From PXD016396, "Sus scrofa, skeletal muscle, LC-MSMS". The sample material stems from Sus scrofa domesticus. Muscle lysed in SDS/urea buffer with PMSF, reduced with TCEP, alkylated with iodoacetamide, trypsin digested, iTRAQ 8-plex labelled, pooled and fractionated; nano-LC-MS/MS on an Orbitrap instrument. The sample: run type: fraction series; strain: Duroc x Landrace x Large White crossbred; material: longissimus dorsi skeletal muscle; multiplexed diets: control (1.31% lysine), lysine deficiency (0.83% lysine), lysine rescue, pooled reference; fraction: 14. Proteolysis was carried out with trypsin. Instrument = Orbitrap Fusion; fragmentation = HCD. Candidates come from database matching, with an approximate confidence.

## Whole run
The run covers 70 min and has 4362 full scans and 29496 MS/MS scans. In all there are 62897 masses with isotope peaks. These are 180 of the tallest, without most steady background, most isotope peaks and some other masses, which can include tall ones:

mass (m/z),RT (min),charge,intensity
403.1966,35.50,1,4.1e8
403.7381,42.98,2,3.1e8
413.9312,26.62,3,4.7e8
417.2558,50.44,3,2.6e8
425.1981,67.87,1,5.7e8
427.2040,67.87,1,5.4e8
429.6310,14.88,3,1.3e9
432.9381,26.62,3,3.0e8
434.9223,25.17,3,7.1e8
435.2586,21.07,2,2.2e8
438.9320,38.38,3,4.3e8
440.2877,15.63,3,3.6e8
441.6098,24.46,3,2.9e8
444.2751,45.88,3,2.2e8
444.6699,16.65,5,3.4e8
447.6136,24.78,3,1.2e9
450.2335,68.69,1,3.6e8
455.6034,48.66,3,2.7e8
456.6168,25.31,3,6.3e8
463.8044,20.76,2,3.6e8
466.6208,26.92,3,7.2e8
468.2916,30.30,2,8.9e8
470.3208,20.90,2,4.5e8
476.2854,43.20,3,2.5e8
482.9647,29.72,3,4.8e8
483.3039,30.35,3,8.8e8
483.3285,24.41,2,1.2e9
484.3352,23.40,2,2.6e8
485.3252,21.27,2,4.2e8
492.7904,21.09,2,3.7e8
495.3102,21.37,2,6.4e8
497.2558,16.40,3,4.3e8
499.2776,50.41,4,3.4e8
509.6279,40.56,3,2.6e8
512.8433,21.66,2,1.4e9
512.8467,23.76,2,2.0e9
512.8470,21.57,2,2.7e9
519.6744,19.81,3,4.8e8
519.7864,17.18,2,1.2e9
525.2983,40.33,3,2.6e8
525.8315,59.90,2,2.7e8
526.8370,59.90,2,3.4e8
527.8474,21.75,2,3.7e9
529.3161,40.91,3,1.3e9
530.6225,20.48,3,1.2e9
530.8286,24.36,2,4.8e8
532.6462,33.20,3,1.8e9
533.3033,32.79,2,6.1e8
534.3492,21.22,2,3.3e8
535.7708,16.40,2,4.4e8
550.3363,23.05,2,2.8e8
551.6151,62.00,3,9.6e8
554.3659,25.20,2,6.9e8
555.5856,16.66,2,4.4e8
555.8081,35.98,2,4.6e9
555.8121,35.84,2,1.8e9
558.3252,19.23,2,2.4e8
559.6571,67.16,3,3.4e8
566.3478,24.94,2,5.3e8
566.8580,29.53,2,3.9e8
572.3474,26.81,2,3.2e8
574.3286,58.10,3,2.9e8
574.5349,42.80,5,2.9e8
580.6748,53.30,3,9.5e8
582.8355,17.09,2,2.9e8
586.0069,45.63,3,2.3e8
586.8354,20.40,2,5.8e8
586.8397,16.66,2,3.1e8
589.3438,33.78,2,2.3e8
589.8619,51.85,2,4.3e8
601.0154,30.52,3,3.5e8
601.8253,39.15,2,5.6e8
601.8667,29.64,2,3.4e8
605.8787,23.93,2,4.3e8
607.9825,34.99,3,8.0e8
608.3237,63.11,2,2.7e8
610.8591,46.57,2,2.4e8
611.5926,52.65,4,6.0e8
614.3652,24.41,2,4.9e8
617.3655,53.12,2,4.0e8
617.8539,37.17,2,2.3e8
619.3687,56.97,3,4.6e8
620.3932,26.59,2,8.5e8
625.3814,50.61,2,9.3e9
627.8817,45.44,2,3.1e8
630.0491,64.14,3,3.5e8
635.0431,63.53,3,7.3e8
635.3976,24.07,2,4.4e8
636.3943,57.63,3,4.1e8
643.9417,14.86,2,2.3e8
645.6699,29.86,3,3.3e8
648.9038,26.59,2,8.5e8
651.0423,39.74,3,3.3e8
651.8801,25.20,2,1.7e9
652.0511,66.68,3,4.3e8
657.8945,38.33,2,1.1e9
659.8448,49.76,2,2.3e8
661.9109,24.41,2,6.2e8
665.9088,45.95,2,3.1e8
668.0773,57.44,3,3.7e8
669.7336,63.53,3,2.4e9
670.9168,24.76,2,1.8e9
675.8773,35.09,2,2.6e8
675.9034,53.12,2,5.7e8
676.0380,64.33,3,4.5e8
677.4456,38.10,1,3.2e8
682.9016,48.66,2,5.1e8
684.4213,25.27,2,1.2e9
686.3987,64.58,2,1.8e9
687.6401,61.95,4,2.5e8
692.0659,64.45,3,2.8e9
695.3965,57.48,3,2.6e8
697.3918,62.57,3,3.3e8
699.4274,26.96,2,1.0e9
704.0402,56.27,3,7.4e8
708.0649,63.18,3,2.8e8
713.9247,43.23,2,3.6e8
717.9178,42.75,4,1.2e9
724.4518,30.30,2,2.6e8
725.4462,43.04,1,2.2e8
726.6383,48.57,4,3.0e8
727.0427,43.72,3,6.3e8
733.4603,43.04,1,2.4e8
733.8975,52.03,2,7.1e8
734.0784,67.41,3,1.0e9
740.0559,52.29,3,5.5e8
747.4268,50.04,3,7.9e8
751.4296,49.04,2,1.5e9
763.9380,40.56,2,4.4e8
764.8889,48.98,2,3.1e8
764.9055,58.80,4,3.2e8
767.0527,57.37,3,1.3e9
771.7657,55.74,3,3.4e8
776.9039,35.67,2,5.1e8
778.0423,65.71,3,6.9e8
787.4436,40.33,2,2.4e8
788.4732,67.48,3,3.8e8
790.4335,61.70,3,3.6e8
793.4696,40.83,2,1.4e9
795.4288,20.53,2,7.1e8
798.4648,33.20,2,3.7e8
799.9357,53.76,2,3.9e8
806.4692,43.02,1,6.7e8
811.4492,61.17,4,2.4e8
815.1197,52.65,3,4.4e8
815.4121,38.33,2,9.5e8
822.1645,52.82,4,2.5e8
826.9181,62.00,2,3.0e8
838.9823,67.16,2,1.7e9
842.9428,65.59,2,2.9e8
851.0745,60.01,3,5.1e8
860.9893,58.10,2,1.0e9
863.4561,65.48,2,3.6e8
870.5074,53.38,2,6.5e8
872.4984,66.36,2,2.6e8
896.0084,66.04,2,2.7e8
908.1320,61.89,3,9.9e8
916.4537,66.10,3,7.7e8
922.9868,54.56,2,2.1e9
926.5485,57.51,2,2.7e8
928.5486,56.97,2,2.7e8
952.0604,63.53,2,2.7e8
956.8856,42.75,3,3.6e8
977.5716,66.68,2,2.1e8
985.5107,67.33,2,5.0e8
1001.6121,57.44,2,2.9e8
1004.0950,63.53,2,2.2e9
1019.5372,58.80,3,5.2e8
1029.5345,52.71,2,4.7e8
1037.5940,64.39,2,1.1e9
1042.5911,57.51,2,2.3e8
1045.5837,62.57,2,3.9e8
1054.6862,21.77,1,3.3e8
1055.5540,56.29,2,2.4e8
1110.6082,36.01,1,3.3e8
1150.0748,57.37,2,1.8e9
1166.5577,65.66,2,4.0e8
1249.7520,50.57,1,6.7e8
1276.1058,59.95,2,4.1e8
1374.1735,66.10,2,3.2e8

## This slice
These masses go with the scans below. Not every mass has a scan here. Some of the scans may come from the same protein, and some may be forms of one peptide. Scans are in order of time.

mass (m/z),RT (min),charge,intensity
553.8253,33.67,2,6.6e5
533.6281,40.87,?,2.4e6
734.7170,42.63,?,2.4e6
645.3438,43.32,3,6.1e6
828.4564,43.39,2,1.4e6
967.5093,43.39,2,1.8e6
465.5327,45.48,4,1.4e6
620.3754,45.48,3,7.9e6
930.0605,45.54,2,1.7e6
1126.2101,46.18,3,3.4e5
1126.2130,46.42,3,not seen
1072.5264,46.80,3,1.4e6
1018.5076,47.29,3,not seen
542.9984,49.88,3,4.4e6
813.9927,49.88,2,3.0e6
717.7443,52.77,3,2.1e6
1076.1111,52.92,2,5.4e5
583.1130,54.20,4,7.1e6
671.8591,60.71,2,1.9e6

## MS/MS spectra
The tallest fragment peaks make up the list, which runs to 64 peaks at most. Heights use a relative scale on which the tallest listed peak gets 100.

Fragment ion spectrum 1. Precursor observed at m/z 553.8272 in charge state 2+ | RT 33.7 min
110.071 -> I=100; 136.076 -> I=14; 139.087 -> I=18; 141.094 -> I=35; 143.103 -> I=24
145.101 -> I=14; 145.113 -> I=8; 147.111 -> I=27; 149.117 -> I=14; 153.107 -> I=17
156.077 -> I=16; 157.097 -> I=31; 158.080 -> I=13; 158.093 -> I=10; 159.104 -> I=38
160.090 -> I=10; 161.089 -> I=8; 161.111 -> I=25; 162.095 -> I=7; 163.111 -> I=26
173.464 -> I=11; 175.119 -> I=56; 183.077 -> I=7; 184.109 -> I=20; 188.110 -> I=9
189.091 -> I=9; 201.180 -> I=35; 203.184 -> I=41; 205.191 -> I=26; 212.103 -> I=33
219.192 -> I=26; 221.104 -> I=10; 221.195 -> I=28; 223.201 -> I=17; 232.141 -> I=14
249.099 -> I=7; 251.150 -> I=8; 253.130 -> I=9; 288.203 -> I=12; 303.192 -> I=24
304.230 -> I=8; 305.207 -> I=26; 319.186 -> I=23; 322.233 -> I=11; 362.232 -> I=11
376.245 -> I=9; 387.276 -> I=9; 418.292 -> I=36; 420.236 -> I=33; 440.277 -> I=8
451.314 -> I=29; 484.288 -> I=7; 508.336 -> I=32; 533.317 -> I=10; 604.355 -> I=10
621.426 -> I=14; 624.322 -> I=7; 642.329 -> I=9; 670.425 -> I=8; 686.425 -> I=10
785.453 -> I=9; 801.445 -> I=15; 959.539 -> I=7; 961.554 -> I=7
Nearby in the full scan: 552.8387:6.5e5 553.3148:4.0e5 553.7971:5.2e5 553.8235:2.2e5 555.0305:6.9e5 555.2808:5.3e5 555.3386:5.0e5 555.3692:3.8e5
Proposed peptides: unknown

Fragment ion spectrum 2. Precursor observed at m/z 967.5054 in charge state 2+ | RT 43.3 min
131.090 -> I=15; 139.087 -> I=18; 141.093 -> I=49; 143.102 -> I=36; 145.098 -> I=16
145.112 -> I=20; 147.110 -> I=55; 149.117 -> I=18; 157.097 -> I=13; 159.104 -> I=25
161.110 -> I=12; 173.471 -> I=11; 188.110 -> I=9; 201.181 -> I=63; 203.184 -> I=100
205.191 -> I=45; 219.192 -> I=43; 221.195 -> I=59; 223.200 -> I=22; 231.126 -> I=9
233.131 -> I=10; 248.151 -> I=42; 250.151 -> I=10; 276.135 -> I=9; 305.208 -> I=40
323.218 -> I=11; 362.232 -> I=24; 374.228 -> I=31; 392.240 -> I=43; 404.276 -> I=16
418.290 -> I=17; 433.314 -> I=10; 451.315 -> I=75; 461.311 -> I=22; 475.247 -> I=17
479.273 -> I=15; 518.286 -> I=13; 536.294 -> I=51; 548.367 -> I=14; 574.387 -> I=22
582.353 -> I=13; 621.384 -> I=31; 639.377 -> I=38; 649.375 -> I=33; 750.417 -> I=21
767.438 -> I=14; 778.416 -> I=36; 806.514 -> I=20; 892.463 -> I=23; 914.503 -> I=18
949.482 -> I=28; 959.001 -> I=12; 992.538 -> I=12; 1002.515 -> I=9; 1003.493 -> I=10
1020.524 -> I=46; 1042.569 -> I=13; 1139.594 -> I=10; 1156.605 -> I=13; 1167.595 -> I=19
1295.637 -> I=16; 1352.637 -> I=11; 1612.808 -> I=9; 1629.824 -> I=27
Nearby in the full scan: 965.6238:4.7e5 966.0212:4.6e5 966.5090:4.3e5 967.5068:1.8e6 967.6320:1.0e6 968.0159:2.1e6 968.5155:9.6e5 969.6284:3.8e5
Proposed peptides:
  [+304.2054]-SSGIENGAFQGMK[+304.2054] [almost certain, 99%]
Peak labels:
392.240 b1
451.315 y1
479.273 b2
518.286 b3-H2O
536.294 b3
582.353 y2
621.384 a4
639.377 y3
649.375 b4
750.417 y4-NH3
767.438 y4
778.416 b5
892.463 b6
914.503 y5
949.482 b7
959.001 precursor-NH3²⁺
1002.515 b8-H2O
1003.493 b8-NH3
1020.524 b8
1042.569 y7
1139.594 y8-NH3
1156.605 y8
1167.595 b9
1295.637 b10

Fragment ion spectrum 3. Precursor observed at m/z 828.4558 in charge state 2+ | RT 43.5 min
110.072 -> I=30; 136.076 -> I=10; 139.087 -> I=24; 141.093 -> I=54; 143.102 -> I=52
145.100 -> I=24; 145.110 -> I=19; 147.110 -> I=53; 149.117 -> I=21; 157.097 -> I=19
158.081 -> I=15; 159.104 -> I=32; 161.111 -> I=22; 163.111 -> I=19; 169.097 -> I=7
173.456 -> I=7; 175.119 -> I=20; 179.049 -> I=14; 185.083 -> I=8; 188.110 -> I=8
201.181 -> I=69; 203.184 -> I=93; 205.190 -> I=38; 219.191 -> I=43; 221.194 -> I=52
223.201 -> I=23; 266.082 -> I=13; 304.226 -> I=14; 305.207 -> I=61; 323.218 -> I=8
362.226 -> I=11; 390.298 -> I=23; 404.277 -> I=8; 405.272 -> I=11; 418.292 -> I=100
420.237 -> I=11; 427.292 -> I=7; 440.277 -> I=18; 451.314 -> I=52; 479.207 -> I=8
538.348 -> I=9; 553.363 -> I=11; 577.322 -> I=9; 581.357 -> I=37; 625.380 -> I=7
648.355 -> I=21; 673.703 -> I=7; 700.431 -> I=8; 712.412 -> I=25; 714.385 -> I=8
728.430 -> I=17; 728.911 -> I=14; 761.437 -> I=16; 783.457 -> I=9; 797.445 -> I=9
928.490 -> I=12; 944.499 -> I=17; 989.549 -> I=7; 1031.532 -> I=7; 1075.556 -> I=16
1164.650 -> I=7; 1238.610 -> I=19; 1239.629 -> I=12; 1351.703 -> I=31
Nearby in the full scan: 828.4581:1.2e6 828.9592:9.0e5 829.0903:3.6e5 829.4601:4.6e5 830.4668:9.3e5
Proposed peptides:
  [+304.2054]-IYFTDSSSK[+304.2054] [almost certain, 99%]
Peak labels:
136.076 Imm-Y
390.298 a1
418.292 b1
451.314 y1
538.348 y2
553.363 a2
581.357 b2
625.380 y3
700.431 a3
712.412 y4
728.430 b3
928.490 y6
944.499 b5
1031.532 b6
1075.556 y7
1238.610 y8

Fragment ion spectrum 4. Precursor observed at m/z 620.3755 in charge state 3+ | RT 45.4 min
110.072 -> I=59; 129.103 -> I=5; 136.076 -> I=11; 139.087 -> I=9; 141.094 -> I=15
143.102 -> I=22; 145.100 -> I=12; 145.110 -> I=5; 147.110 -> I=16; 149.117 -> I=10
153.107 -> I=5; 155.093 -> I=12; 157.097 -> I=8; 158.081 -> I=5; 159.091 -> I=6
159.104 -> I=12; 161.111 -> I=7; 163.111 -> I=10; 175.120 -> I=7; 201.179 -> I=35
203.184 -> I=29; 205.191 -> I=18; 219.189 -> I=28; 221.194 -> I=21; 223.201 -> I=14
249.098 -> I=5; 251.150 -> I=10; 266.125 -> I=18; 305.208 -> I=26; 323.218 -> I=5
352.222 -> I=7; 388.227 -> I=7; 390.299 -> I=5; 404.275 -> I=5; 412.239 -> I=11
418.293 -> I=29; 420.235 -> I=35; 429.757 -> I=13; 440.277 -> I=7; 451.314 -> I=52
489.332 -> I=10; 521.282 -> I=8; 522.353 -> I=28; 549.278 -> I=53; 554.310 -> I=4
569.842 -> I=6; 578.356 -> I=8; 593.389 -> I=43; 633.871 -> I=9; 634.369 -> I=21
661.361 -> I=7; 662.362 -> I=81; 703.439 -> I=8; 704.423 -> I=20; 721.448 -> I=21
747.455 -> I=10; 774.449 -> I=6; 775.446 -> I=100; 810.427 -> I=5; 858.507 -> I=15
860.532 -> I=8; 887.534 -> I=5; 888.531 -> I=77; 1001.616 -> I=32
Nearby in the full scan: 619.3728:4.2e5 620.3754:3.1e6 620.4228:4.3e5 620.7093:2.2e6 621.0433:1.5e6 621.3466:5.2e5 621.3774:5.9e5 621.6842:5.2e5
Proposed peptides:
  [+304.2054]-DEILLLHQAAK[+304.2054] [almost certain, 99%]
Peak labels:
110.072 Imm-H
251.150 int(LH)
266.125 int(HQ)
420.235 b1
429.757 y5²⁺
451.314 y1
521.282 a2
522.353 y2
549.278 b2
569.842 b7²⁺
593.389 y3
633.871 b8²⁺
634.369 a3
662.362 b3
703.439 y4-H2O
704.423 y4-NH3
721.448 y4
747.455 a4
775.446 b4
858.507 y5
860.532 a5
888.531 b5
1001.616 b6

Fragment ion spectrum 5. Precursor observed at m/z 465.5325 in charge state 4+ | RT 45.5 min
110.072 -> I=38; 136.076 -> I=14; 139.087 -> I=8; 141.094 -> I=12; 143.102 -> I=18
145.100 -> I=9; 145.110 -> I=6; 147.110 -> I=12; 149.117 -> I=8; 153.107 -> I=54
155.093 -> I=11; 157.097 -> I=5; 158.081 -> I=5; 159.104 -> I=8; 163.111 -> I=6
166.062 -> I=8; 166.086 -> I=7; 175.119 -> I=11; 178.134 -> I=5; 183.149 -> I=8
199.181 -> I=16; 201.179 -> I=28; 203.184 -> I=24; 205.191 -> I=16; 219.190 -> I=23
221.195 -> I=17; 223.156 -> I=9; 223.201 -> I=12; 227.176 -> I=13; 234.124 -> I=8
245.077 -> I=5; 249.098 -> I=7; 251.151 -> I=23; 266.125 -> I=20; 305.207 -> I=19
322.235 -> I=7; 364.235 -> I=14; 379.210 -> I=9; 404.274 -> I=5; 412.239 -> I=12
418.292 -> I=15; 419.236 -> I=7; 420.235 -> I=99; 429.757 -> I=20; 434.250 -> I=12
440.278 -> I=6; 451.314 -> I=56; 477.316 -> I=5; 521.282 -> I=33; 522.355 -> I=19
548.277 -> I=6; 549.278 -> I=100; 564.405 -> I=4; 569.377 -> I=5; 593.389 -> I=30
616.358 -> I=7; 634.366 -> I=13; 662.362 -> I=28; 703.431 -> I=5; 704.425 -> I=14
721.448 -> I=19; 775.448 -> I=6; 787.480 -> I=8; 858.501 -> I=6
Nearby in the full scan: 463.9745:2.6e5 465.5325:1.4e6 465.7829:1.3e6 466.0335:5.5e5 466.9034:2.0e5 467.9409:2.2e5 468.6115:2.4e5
The same neutral mass as scan 4, at another charge and at about the same time. Shared peaks include that scan's b3, b4, y1, y2, y3, y4, y5 and y5²⁺.
Proposed peptides:
  [+304.2054]-DEILLLHQAAK[+304.2054] [almost certain, 99%]
Peak labels:
110.072 Imm-H
199.181 int(IL-CO)
223.156 int(LH-CO)
227.176 int(IL)
251.151 int(LH)
266.125 int(HQ)
364.235 int(LLH)
420.235 b1
429.757 y5²⁺
451.314 y1
477.316 int(LLLH)
521.282 a2
522.355 y2
549.278 b2
593.389 y3
634.366 a3
662.362 b3
704.425 y4-NH3
721.448 y4
775.448 b4
858.501 y5

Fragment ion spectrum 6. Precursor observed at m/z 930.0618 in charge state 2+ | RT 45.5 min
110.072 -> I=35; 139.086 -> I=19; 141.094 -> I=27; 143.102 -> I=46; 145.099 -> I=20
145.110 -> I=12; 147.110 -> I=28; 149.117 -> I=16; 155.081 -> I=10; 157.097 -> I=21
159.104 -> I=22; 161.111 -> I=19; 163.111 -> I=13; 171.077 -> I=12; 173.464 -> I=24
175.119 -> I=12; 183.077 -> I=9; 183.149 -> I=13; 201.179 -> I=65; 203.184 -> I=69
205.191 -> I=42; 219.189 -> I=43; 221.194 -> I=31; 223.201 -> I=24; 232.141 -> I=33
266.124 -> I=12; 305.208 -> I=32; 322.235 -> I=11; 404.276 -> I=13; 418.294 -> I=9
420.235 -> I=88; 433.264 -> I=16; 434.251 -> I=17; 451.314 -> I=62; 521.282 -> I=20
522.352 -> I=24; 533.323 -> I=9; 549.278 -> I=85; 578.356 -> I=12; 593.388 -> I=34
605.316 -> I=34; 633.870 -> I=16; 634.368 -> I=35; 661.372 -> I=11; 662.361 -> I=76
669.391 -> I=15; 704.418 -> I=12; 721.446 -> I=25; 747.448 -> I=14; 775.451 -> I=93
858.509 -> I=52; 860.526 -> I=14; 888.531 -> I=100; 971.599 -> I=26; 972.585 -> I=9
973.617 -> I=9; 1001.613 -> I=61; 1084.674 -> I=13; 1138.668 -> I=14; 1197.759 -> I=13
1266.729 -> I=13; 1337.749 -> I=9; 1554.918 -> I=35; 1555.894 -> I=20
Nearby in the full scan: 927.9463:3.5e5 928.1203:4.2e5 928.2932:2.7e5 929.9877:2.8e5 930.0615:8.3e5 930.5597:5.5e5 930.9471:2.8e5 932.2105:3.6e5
The same neutral mass as scan 4, in a different charge state and at about the same time. Shared peaks include scan 4's b5, b6, b8²⁺, y1, y2, y3, y4 and y5.
Proposed peptides:
  [+304.2054]-DEILLLHQAAK[+304.2054] [almost certain, 99%]
Peak labels:
110.072 Imm-H
266.124 int(HQ)
305.208 cleaved tag
420.235 b1
451.314 y1
521.282 a2
522.352 y2
549.278 b2
593.388 y3
633.870 b8²⁺
634.368 a3
662.361 b3
669.391 b9²⁺
704.418 y4-NH3
721.446 y4
747.448 a4
775.451 b4
858.509 y5
888.531 b5
971.599 y6
973.617 a6
1001.613 b6
1084.674 y7
1138.668 b7
1197.759 y8
1266.729 b8
1337.749 b9

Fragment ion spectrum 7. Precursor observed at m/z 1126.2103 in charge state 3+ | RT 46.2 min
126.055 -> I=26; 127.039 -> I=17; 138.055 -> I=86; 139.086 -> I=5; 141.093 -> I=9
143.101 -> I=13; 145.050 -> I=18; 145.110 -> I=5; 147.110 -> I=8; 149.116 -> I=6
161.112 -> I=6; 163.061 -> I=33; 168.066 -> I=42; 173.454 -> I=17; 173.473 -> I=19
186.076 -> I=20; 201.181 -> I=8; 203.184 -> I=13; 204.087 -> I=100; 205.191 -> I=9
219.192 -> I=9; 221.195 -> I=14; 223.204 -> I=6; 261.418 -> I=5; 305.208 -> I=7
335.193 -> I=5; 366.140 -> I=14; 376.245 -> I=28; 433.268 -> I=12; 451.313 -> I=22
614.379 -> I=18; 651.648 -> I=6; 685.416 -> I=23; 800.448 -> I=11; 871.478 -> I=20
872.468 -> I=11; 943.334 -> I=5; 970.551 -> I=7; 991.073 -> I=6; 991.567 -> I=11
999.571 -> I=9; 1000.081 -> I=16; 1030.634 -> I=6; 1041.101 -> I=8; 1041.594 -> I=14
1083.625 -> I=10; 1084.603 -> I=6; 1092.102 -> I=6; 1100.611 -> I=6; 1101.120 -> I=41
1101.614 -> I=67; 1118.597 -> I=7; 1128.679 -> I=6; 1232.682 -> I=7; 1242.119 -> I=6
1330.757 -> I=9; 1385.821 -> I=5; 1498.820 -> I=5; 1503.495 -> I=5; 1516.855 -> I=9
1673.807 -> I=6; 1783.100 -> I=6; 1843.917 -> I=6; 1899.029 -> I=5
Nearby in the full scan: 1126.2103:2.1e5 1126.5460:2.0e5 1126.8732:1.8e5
Proposed peptides:
  [+304.2054]-AGPN[+1378.4757]GTLLVADAYK[+304.2054] [highly likely, 90%]
Peak labels:
138.055 HexNAc fragment
168.066 HexNAc-2H2O
186.076 HexNAc-H2O
204.087 HexNAc
305.208 cleaved tag
366.140 HexHexNAc
376.245 b1
433.268 b2
451.313 y1
614.379 y2
685.416 y3
800.448 y4
871.478 y5
970.551 y6
999.571 Y0²⁺
1000.081 Y0²⁺ 13C
1083.625 y7
1101.120 Y1²⁺
1101.614 Y1²⁺ 13C

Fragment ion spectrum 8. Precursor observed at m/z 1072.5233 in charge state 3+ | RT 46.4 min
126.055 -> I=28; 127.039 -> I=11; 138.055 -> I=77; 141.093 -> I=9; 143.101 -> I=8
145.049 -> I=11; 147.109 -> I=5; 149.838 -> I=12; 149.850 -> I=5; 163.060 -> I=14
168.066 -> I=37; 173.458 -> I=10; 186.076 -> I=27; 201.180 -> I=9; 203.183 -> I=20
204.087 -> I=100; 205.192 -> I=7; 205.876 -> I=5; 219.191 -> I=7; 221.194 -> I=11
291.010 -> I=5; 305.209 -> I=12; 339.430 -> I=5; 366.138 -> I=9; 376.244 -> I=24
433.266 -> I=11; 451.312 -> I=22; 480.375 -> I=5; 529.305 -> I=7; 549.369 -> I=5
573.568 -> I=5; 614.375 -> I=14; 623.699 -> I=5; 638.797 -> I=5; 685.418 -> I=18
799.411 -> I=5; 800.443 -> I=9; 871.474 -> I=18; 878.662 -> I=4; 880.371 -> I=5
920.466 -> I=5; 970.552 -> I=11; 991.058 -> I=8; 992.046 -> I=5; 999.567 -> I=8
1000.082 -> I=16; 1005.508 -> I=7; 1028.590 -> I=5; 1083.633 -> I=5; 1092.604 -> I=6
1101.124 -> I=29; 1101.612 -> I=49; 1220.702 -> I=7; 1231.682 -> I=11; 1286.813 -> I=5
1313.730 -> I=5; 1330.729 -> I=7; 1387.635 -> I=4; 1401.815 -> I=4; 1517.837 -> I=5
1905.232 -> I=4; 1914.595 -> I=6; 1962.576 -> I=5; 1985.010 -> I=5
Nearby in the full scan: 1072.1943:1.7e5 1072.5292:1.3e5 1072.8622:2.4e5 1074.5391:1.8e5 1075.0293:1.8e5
Proposed peptides:
  [+304.2054]-AGPN[+1216.4229]GTLLVADAYK[+304.2054] at M+1 [highly likely, 90%]
Peak labels:
138.055 HexNAc fragment
168.066 HexNAc-2H2O
186.076 HexNAc-H2O
204.087 HexNAc
305.209 cleaved tag
366.138 HexHexNAc
376.244 b1
433.266 b2
451.312 y1
614.375 y2
685.418 y3
800.443 y4
871.474 y5
970.552 y6
999.567 Y0²⁺
1028.590 b8
1083.633 y7
1101.124 Y1²⁺
1313.730 b11

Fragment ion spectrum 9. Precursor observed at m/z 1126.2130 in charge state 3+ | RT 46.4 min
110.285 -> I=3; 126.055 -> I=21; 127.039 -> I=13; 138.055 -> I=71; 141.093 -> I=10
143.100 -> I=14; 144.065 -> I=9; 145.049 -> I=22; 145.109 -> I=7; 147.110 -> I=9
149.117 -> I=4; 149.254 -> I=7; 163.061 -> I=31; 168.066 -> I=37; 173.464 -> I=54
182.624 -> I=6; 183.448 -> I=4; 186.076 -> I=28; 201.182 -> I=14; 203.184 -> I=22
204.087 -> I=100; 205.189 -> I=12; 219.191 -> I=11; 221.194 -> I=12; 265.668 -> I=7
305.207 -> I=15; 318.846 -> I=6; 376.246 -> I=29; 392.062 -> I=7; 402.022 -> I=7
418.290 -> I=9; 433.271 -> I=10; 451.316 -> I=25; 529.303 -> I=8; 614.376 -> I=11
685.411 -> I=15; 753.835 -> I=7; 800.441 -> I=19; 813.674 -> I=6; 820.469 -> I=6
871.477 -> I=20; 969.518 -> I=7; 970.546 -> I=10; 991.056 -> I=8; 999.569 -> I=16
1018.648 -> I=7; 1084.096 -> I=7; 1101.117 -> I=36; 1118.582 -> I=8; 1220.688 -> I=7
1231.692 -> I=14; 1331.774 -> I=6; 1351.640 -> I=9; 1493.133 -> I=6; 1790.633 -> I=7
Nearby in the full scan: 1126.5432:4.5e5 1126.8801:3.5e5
Proposed peptides:
  [+304.2054]-AGPN[+1378.4757]GTLLVADAYK[+304.2054] [highly likely, 90%]
Peak labels:
138.055 HexNAc fragment
144.065 HexNAc fragment
168.066 HexNAc-2H2O
186.076 HexNAc-H2O
204.087 HexNAc
376.246 b1
433.271 b2
451.316 y1
614.376 y2
685.411 y3
800.441 y4
871.477 y5
970.546 y6
999.569 Y0²⁺
1101.117 Y1²⁺

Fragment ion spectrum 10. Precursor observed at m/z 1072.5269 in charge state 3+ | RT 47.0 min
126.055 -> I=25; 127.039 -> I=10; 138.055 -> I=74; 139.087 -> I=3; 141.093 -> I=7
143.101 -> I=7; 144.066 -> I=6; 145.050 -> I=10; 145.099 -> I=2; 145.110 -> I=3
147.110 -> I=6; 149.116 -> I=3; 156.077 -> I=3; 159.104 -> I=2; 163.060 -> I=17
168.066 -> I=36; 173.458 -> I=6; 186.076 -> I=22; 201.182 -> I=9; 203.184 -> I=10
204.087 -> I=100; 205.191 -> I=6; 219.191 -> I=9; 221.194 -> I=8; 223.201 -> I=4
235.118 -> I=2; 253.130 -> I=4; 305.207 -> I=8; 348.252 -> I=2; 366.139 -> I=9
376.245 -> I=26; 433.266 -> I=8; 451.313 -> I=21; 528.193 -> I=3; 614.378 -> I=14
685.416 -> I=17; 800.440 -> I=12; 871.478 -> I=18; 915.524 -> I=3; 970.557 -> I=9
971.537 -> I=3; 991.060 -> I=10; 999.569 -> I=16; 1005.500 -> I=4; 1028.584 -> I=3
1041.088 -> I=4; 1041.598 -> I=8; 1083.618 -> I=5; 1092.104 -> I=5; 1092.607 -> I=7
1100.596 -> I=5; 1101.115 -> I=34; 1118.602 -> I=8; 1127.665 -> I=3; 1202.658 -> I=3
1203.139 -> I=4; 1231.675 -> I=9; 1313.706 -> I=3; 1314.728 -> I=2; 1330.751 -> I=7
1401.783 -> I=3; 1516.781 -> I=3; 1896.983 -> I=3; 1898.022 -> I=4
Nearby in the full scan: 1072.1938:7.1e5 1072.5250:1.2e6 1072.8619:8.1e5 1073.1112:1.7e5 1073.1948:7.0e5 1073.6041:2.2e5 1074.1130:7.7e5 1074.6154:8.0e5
Proposed peptides:
  [+304.2054]-AGPN[+1216.4229]GTLLVADAYK[+304.2054] at M+1 [highly likely, 90%]
Peak labels:
138.055 HexNAc fragment
144.066 HexNAc fragment
168.066 HexNAc-2H2O
186.076 HexNAc-H2O
204.087 HexNAc
348.252 a1
366.139 HexHexNAc
376.245 b1
433.266 b2
451.313 y1
528.193 Hex2HexNAc
614.378 y2
685.416 y3
800.440 y4
871.478 y5
915.524 b7
970.557 y6
999.569 Y0²⁺
1028.584 b8
1083.618 y7
1101.115 Y1²⁺
1127.665 b9
1202.658 Y2²⁺

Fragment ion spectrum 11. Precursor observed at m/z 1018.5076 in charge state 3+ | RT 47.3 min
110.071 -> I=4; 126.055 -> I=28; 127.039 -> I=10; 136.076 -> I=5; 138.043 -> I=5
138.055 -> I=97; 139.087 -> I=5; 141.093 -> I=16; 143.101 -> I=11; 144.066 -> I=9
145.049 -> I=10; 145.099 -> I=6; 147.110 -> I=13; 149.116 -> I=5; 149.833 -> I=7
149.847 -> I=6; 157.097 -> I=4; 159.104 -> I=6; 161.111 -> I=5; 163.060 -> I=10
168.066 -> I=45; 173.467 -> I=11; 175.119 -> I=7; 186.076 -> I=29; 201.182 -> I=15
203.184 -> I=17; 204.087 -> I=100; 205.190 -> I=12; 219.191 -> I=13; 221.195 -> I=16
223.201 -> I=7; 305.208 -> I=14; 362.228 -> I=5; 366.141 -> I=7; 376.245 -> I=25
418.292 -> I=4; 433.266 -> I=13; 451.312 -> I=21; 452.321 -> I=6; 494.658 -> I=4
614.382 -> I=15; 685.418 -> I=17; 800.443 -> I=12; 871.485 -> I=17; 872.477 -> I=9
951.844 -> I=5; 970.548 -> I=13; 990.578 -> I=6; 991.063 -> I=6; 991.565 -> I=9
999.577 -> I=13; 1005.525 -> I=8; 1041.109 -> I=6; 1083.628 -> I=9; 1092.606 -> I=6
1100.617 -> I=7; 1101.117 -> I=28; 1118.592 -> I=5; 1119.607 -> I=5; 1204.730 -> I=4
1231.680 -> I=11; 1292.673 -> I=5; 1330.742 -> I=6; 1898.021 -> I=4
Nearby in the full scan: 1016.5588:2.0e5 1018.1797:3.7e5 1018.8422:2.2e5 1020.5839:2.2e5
Proposed peptides:
  [+304.2054]-AGPN[+1054.3700]GTLLVADAYK[+304.2054] at M+1 [highly likely, 90%]
Peak labels:
136.076 Imm-Y
138.055 HexNAc fragment
144.066 HexNAc fragment
168.066 HexNAc-2H2O
186.076 HexNAc-H2O
204.087 HexNAc
366.141 HexHexNAc
376.245 b1
433.266 b2
451.312 y1
614.382 y2
685.418 y3
800.443 y4
871.485 y5
970.548 y6
999.577 Y0²⁺
1083.628 y7
1101.117 Y1²⁺

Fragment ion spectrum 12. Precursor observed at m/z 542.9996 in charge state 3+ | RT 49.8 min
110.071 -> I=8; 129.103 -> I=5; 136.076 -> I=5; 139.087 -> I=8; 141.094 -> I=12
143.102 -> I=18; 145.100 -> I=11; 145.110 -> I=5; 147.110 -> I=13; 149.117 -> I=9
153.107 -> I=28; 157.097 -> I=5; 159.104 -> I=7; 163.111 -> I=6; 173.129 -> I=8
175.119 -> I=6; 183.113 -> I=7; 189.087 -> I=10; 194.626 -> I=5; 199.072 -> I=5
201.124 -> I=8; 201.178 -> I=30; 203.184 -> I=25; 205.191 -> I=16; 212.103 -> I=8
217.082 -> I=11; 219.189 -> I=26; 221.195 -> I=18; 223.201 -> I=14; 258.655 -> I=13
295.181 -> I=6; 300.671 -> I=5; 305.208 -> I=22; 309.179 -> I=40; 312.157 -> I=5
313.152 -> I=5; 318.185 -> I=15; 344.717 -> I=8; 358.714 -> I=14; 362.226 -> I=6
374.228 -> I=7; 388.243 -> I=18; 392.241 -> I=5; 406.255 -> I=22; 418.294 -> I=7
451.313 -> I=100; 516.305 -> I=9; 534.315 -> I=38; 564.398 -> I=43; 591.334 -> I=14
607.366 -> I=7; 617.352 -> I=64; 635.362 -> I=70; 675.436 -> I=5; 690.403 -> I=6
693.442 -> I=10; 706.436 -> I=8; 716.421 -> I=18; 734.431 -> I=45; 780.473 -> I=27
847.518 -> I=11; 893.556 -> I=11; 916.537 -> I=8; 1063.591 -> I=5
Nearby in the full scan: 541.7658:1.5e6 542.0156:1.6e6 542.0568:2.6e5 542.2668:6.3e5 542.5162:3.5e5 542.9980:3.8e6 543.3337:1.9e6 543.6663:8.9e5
Proposed peptides:
  [+304.2054]-TQTVLSELK[+304.2054] [almost certain, 99%]
Peak labels:
173.129 int(TV-CO)
183.113 int(TV-H2O)
189.087 int(SE-CO)
199.072 int(SE-H2O)
201.124 int(TV)
217.082 int(SE)
406.255 b1
451.313 y1
516.305 b2-H2O
534.315 b2
564.398 y2
607.366 a3
617.352 b3-H2O
635.362 b3
675.436 y3-H2O
693.442 y3
706.436 a4
716.421 b4-H2O
734.431 b4
780.473 y4
847.518 b5
893.556 y5
916.537 b6-H2O
1063.591 b7

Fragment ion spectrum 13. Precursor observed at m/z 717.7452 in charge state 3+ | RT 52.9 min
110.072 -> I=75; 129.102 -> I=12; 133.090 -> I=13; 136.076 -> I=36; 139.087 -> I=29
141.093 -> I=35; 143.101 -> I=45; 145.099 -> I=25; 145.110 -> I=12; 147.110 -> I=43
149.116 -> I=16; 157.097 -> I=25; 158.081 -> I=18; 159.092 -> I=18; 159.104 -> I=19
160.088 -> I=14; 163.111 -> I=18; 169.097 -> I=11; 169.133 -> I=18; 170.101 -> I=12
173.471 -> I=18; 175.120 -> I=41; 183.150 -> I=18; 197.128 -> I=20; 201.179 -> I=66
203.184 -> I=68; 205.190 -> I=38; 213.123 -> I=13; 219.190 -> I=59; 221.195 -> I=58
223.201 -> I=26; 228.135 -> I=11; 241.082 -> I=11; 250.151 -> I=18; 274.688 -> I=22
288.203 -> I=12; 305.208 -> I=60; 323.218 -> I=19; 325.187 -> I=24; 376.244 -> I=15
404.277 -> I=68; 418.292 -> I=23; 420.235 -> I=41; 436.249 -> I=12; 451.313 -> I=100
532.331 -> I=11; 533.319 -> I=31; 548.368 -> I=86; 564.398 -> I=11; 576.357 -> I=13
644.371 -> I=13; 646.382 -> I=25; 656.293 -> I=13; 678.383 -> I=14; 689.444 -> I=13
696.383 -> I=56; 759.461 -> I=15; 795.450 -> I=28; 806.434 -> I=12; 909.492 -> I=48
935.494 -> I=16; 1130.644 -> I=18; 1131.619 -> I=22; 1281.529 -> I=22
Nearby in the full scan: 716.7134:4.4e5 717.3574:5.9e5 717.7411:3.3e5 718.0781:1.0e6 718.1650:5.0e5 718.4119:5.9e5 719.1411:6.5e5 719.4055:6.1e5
Proposed peptides:
  [+304.2054]-DLYVNIQPVQEPK[+304.2054] [almost certain, 99%]
Peak labels:
136.076 Imm-Y
274.688 y2²⁺
325.187 int(QPV)
420.235 b1
451.313 y1
533.319 b2
548.368 y2
696.383 b3
795.450 b4
909.492 b5

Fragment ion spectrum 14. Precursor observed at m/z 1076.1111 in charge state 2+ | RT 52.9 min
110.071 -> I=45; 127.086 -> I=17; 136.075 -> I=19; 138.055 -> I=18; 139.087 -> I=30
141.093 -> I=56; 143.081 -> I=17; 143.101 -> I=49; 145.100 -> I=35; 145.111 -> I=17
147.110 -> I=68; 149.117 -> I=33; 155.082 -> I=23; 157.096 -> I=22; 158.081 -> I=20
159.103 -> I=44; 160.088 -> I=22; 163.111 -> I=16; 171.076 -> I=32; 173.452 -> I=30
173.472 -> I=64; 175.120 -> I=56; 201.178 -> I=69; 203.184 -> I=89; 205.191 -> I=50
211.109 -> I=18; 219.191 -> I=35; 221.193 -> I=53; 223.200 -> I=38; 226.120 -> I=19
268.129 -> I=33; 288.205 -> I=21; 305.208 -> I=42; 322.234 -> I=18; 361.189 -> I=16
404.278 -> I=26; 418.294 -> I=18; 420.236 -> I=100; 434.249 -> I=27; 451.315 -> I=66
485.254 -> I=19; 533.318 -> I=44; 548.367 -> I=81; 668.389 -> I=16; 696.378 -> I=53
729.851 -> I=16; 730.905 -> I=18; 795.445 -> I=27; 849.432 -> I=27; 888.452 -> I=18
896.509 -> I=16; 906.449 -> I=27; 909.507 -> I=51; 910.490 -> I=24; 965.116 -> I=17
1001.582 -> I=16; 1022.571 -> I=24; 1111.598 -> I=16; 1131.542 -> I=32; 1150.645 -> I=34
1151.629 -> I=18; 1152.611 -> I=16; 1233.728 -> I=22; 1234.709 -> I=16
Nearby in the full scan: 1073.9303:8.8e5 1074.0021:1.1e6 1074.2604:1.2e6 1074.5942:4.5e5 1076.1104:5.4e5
Same neutral mass as scan 13, in a different charge state and at about the same time. The peaks in common include scan 13's b1, b2, b3, b4, y1 and y2.
Proposed peptides:
  [+304.2054]-DLYVNIQPVQEPK[+304.2054] [almost certain, 99%]
Peak labels:
136.075 Imm-Y
305.208 cleaved tag
420.236 b1
451.315 y1
533.318 b2
548.367 y2
668.389 a3
696.378 b3
795.445 b4
1001.582 y6
1022.571 b6
1150.645 b7

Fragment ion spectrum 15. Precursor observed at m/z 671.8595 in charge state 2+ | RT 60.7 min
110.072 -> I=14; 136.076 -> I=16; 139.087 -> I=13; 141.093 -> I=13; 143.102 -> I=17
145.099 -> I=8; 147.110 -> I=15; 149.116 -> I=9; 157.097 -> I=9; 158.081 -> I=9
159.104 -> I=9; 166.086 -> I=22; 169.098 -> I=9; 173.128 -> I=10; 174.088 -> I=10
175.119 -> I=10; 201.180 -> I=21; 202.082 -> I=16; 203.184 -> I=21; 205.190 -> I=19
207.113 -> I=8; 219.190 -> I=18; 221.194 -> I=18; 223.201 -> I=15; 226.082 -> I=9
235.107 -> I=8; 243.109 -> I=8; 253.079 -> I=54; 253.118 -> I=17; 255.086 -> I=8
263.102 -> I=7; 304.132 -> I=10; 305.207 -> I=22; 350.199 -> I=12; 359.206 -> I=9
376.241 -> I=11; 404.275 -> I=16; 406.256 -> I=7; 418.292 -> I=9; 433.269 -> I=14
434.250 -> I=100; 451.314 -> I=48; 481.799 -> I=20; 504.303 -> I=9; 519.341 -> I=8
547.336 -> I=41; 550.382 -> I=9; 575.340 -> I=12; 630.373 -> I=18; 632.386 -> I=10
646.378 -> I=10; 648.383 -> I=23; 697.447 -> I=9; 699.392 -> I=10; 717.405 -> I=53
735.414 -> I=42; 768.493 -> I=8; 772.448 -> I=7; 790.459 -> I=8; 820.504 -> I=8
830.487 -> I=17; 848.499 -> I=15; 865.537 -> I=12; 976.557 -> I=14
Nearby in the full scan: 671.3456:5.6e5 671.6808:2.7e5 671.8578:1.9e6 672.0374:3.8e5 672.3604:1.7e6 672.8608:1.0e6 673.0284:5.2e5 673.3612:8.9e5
Proposed peptides:
  [+304.2054]-EITSLQNSF [almost certain, 99%]
Peak labels:
166.086 y1
235.107 y2-H2O
253.118 y2
406.256 a1
434.250 b1
519.341 a2
547.336 b2
630.373 b3-H2O
648.383 b3
717.405 b4-H2O
735.414 b4
820.504 a5
830.487 b5-H2O
848.499 b5
976.557 b6

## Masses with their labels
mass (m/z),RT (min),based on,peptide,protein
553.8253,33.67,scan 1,unlabelled,-
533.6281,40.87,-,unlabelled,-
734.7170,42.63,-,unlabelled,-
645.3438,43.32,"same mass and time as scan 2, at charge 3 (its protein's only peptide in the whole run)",[+304.2054]-SSGIENGAFQGMK[+304.2054],DCN (rests on one peptide)
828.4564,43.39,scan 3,[+304.2054]-IYFTDSSSK[+304.2054],APMAP
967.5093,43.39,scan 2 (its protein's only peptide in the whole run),[+304.2054]-SSGIENGAFQGMK[+304.2054],DCN (rests on one peptide)
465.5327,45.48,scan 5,[+304.2054]-DEILLLHQAAK[+304.2054],SLMAP
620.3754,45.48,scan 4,[+304.2054]-DEILLLHQAAK[+304.2054],SLMAP
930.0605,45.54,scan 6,[+304.2054]-DEILLLHQAAK[+304.2054],SLMAP
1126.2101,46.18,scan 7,[+304.2054]-AGPN[+1378.4757]GTLLVADAYK[+304.2054],APMAP
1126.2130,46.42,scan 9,[+304.2054]-AGPN[+1378.4757]GTLLVADAYK[+304.2054],APMAP
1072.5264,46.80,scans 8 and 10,[+304.2054]-AGPN[+1216.4229]GTLLVADAYK[+304.2054] at M+1,APMAP
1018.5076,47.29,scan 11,[+304.2054]-AGPN[+1054.3700]GTLLVADAYK[+304.2054] at M+1,APMAP
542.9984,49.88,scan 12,[+304.2054]-TQTVLSELK[+304.2054],SLMAP
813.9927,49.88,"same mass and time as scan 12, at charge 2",[+304.2054]-TQTVLSELK[+304.2054],SLMAP
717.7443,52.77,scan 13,[+304.2054]-DLYVNIQPVQEPK[+304.2054],RTCA
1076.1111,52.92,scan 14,[+304.2054]-DLYVNIQPVQEPK[+304.2054],RTCA
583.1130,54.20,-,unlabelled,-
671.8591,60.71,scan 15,[+304.2054]-EITSLQNSF,SLMAP

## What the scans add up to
- Scans 3, 7, 8, 9, 10 and 11: 2 peptides of Adipocyte plasma membrane-associated protein (APMAP, A0A287A6K7). These scans cover residues 363-376 and 418-426 of its 622 residues.
- Scans 4, 5, 6, 12 and 15: 3 peptides of Sarcolemmal membrane-associated protein (SLMAP, A0A8D0M0R7). These scans cover residues 599-609, 646-654 and 774-782 of its 871 residues.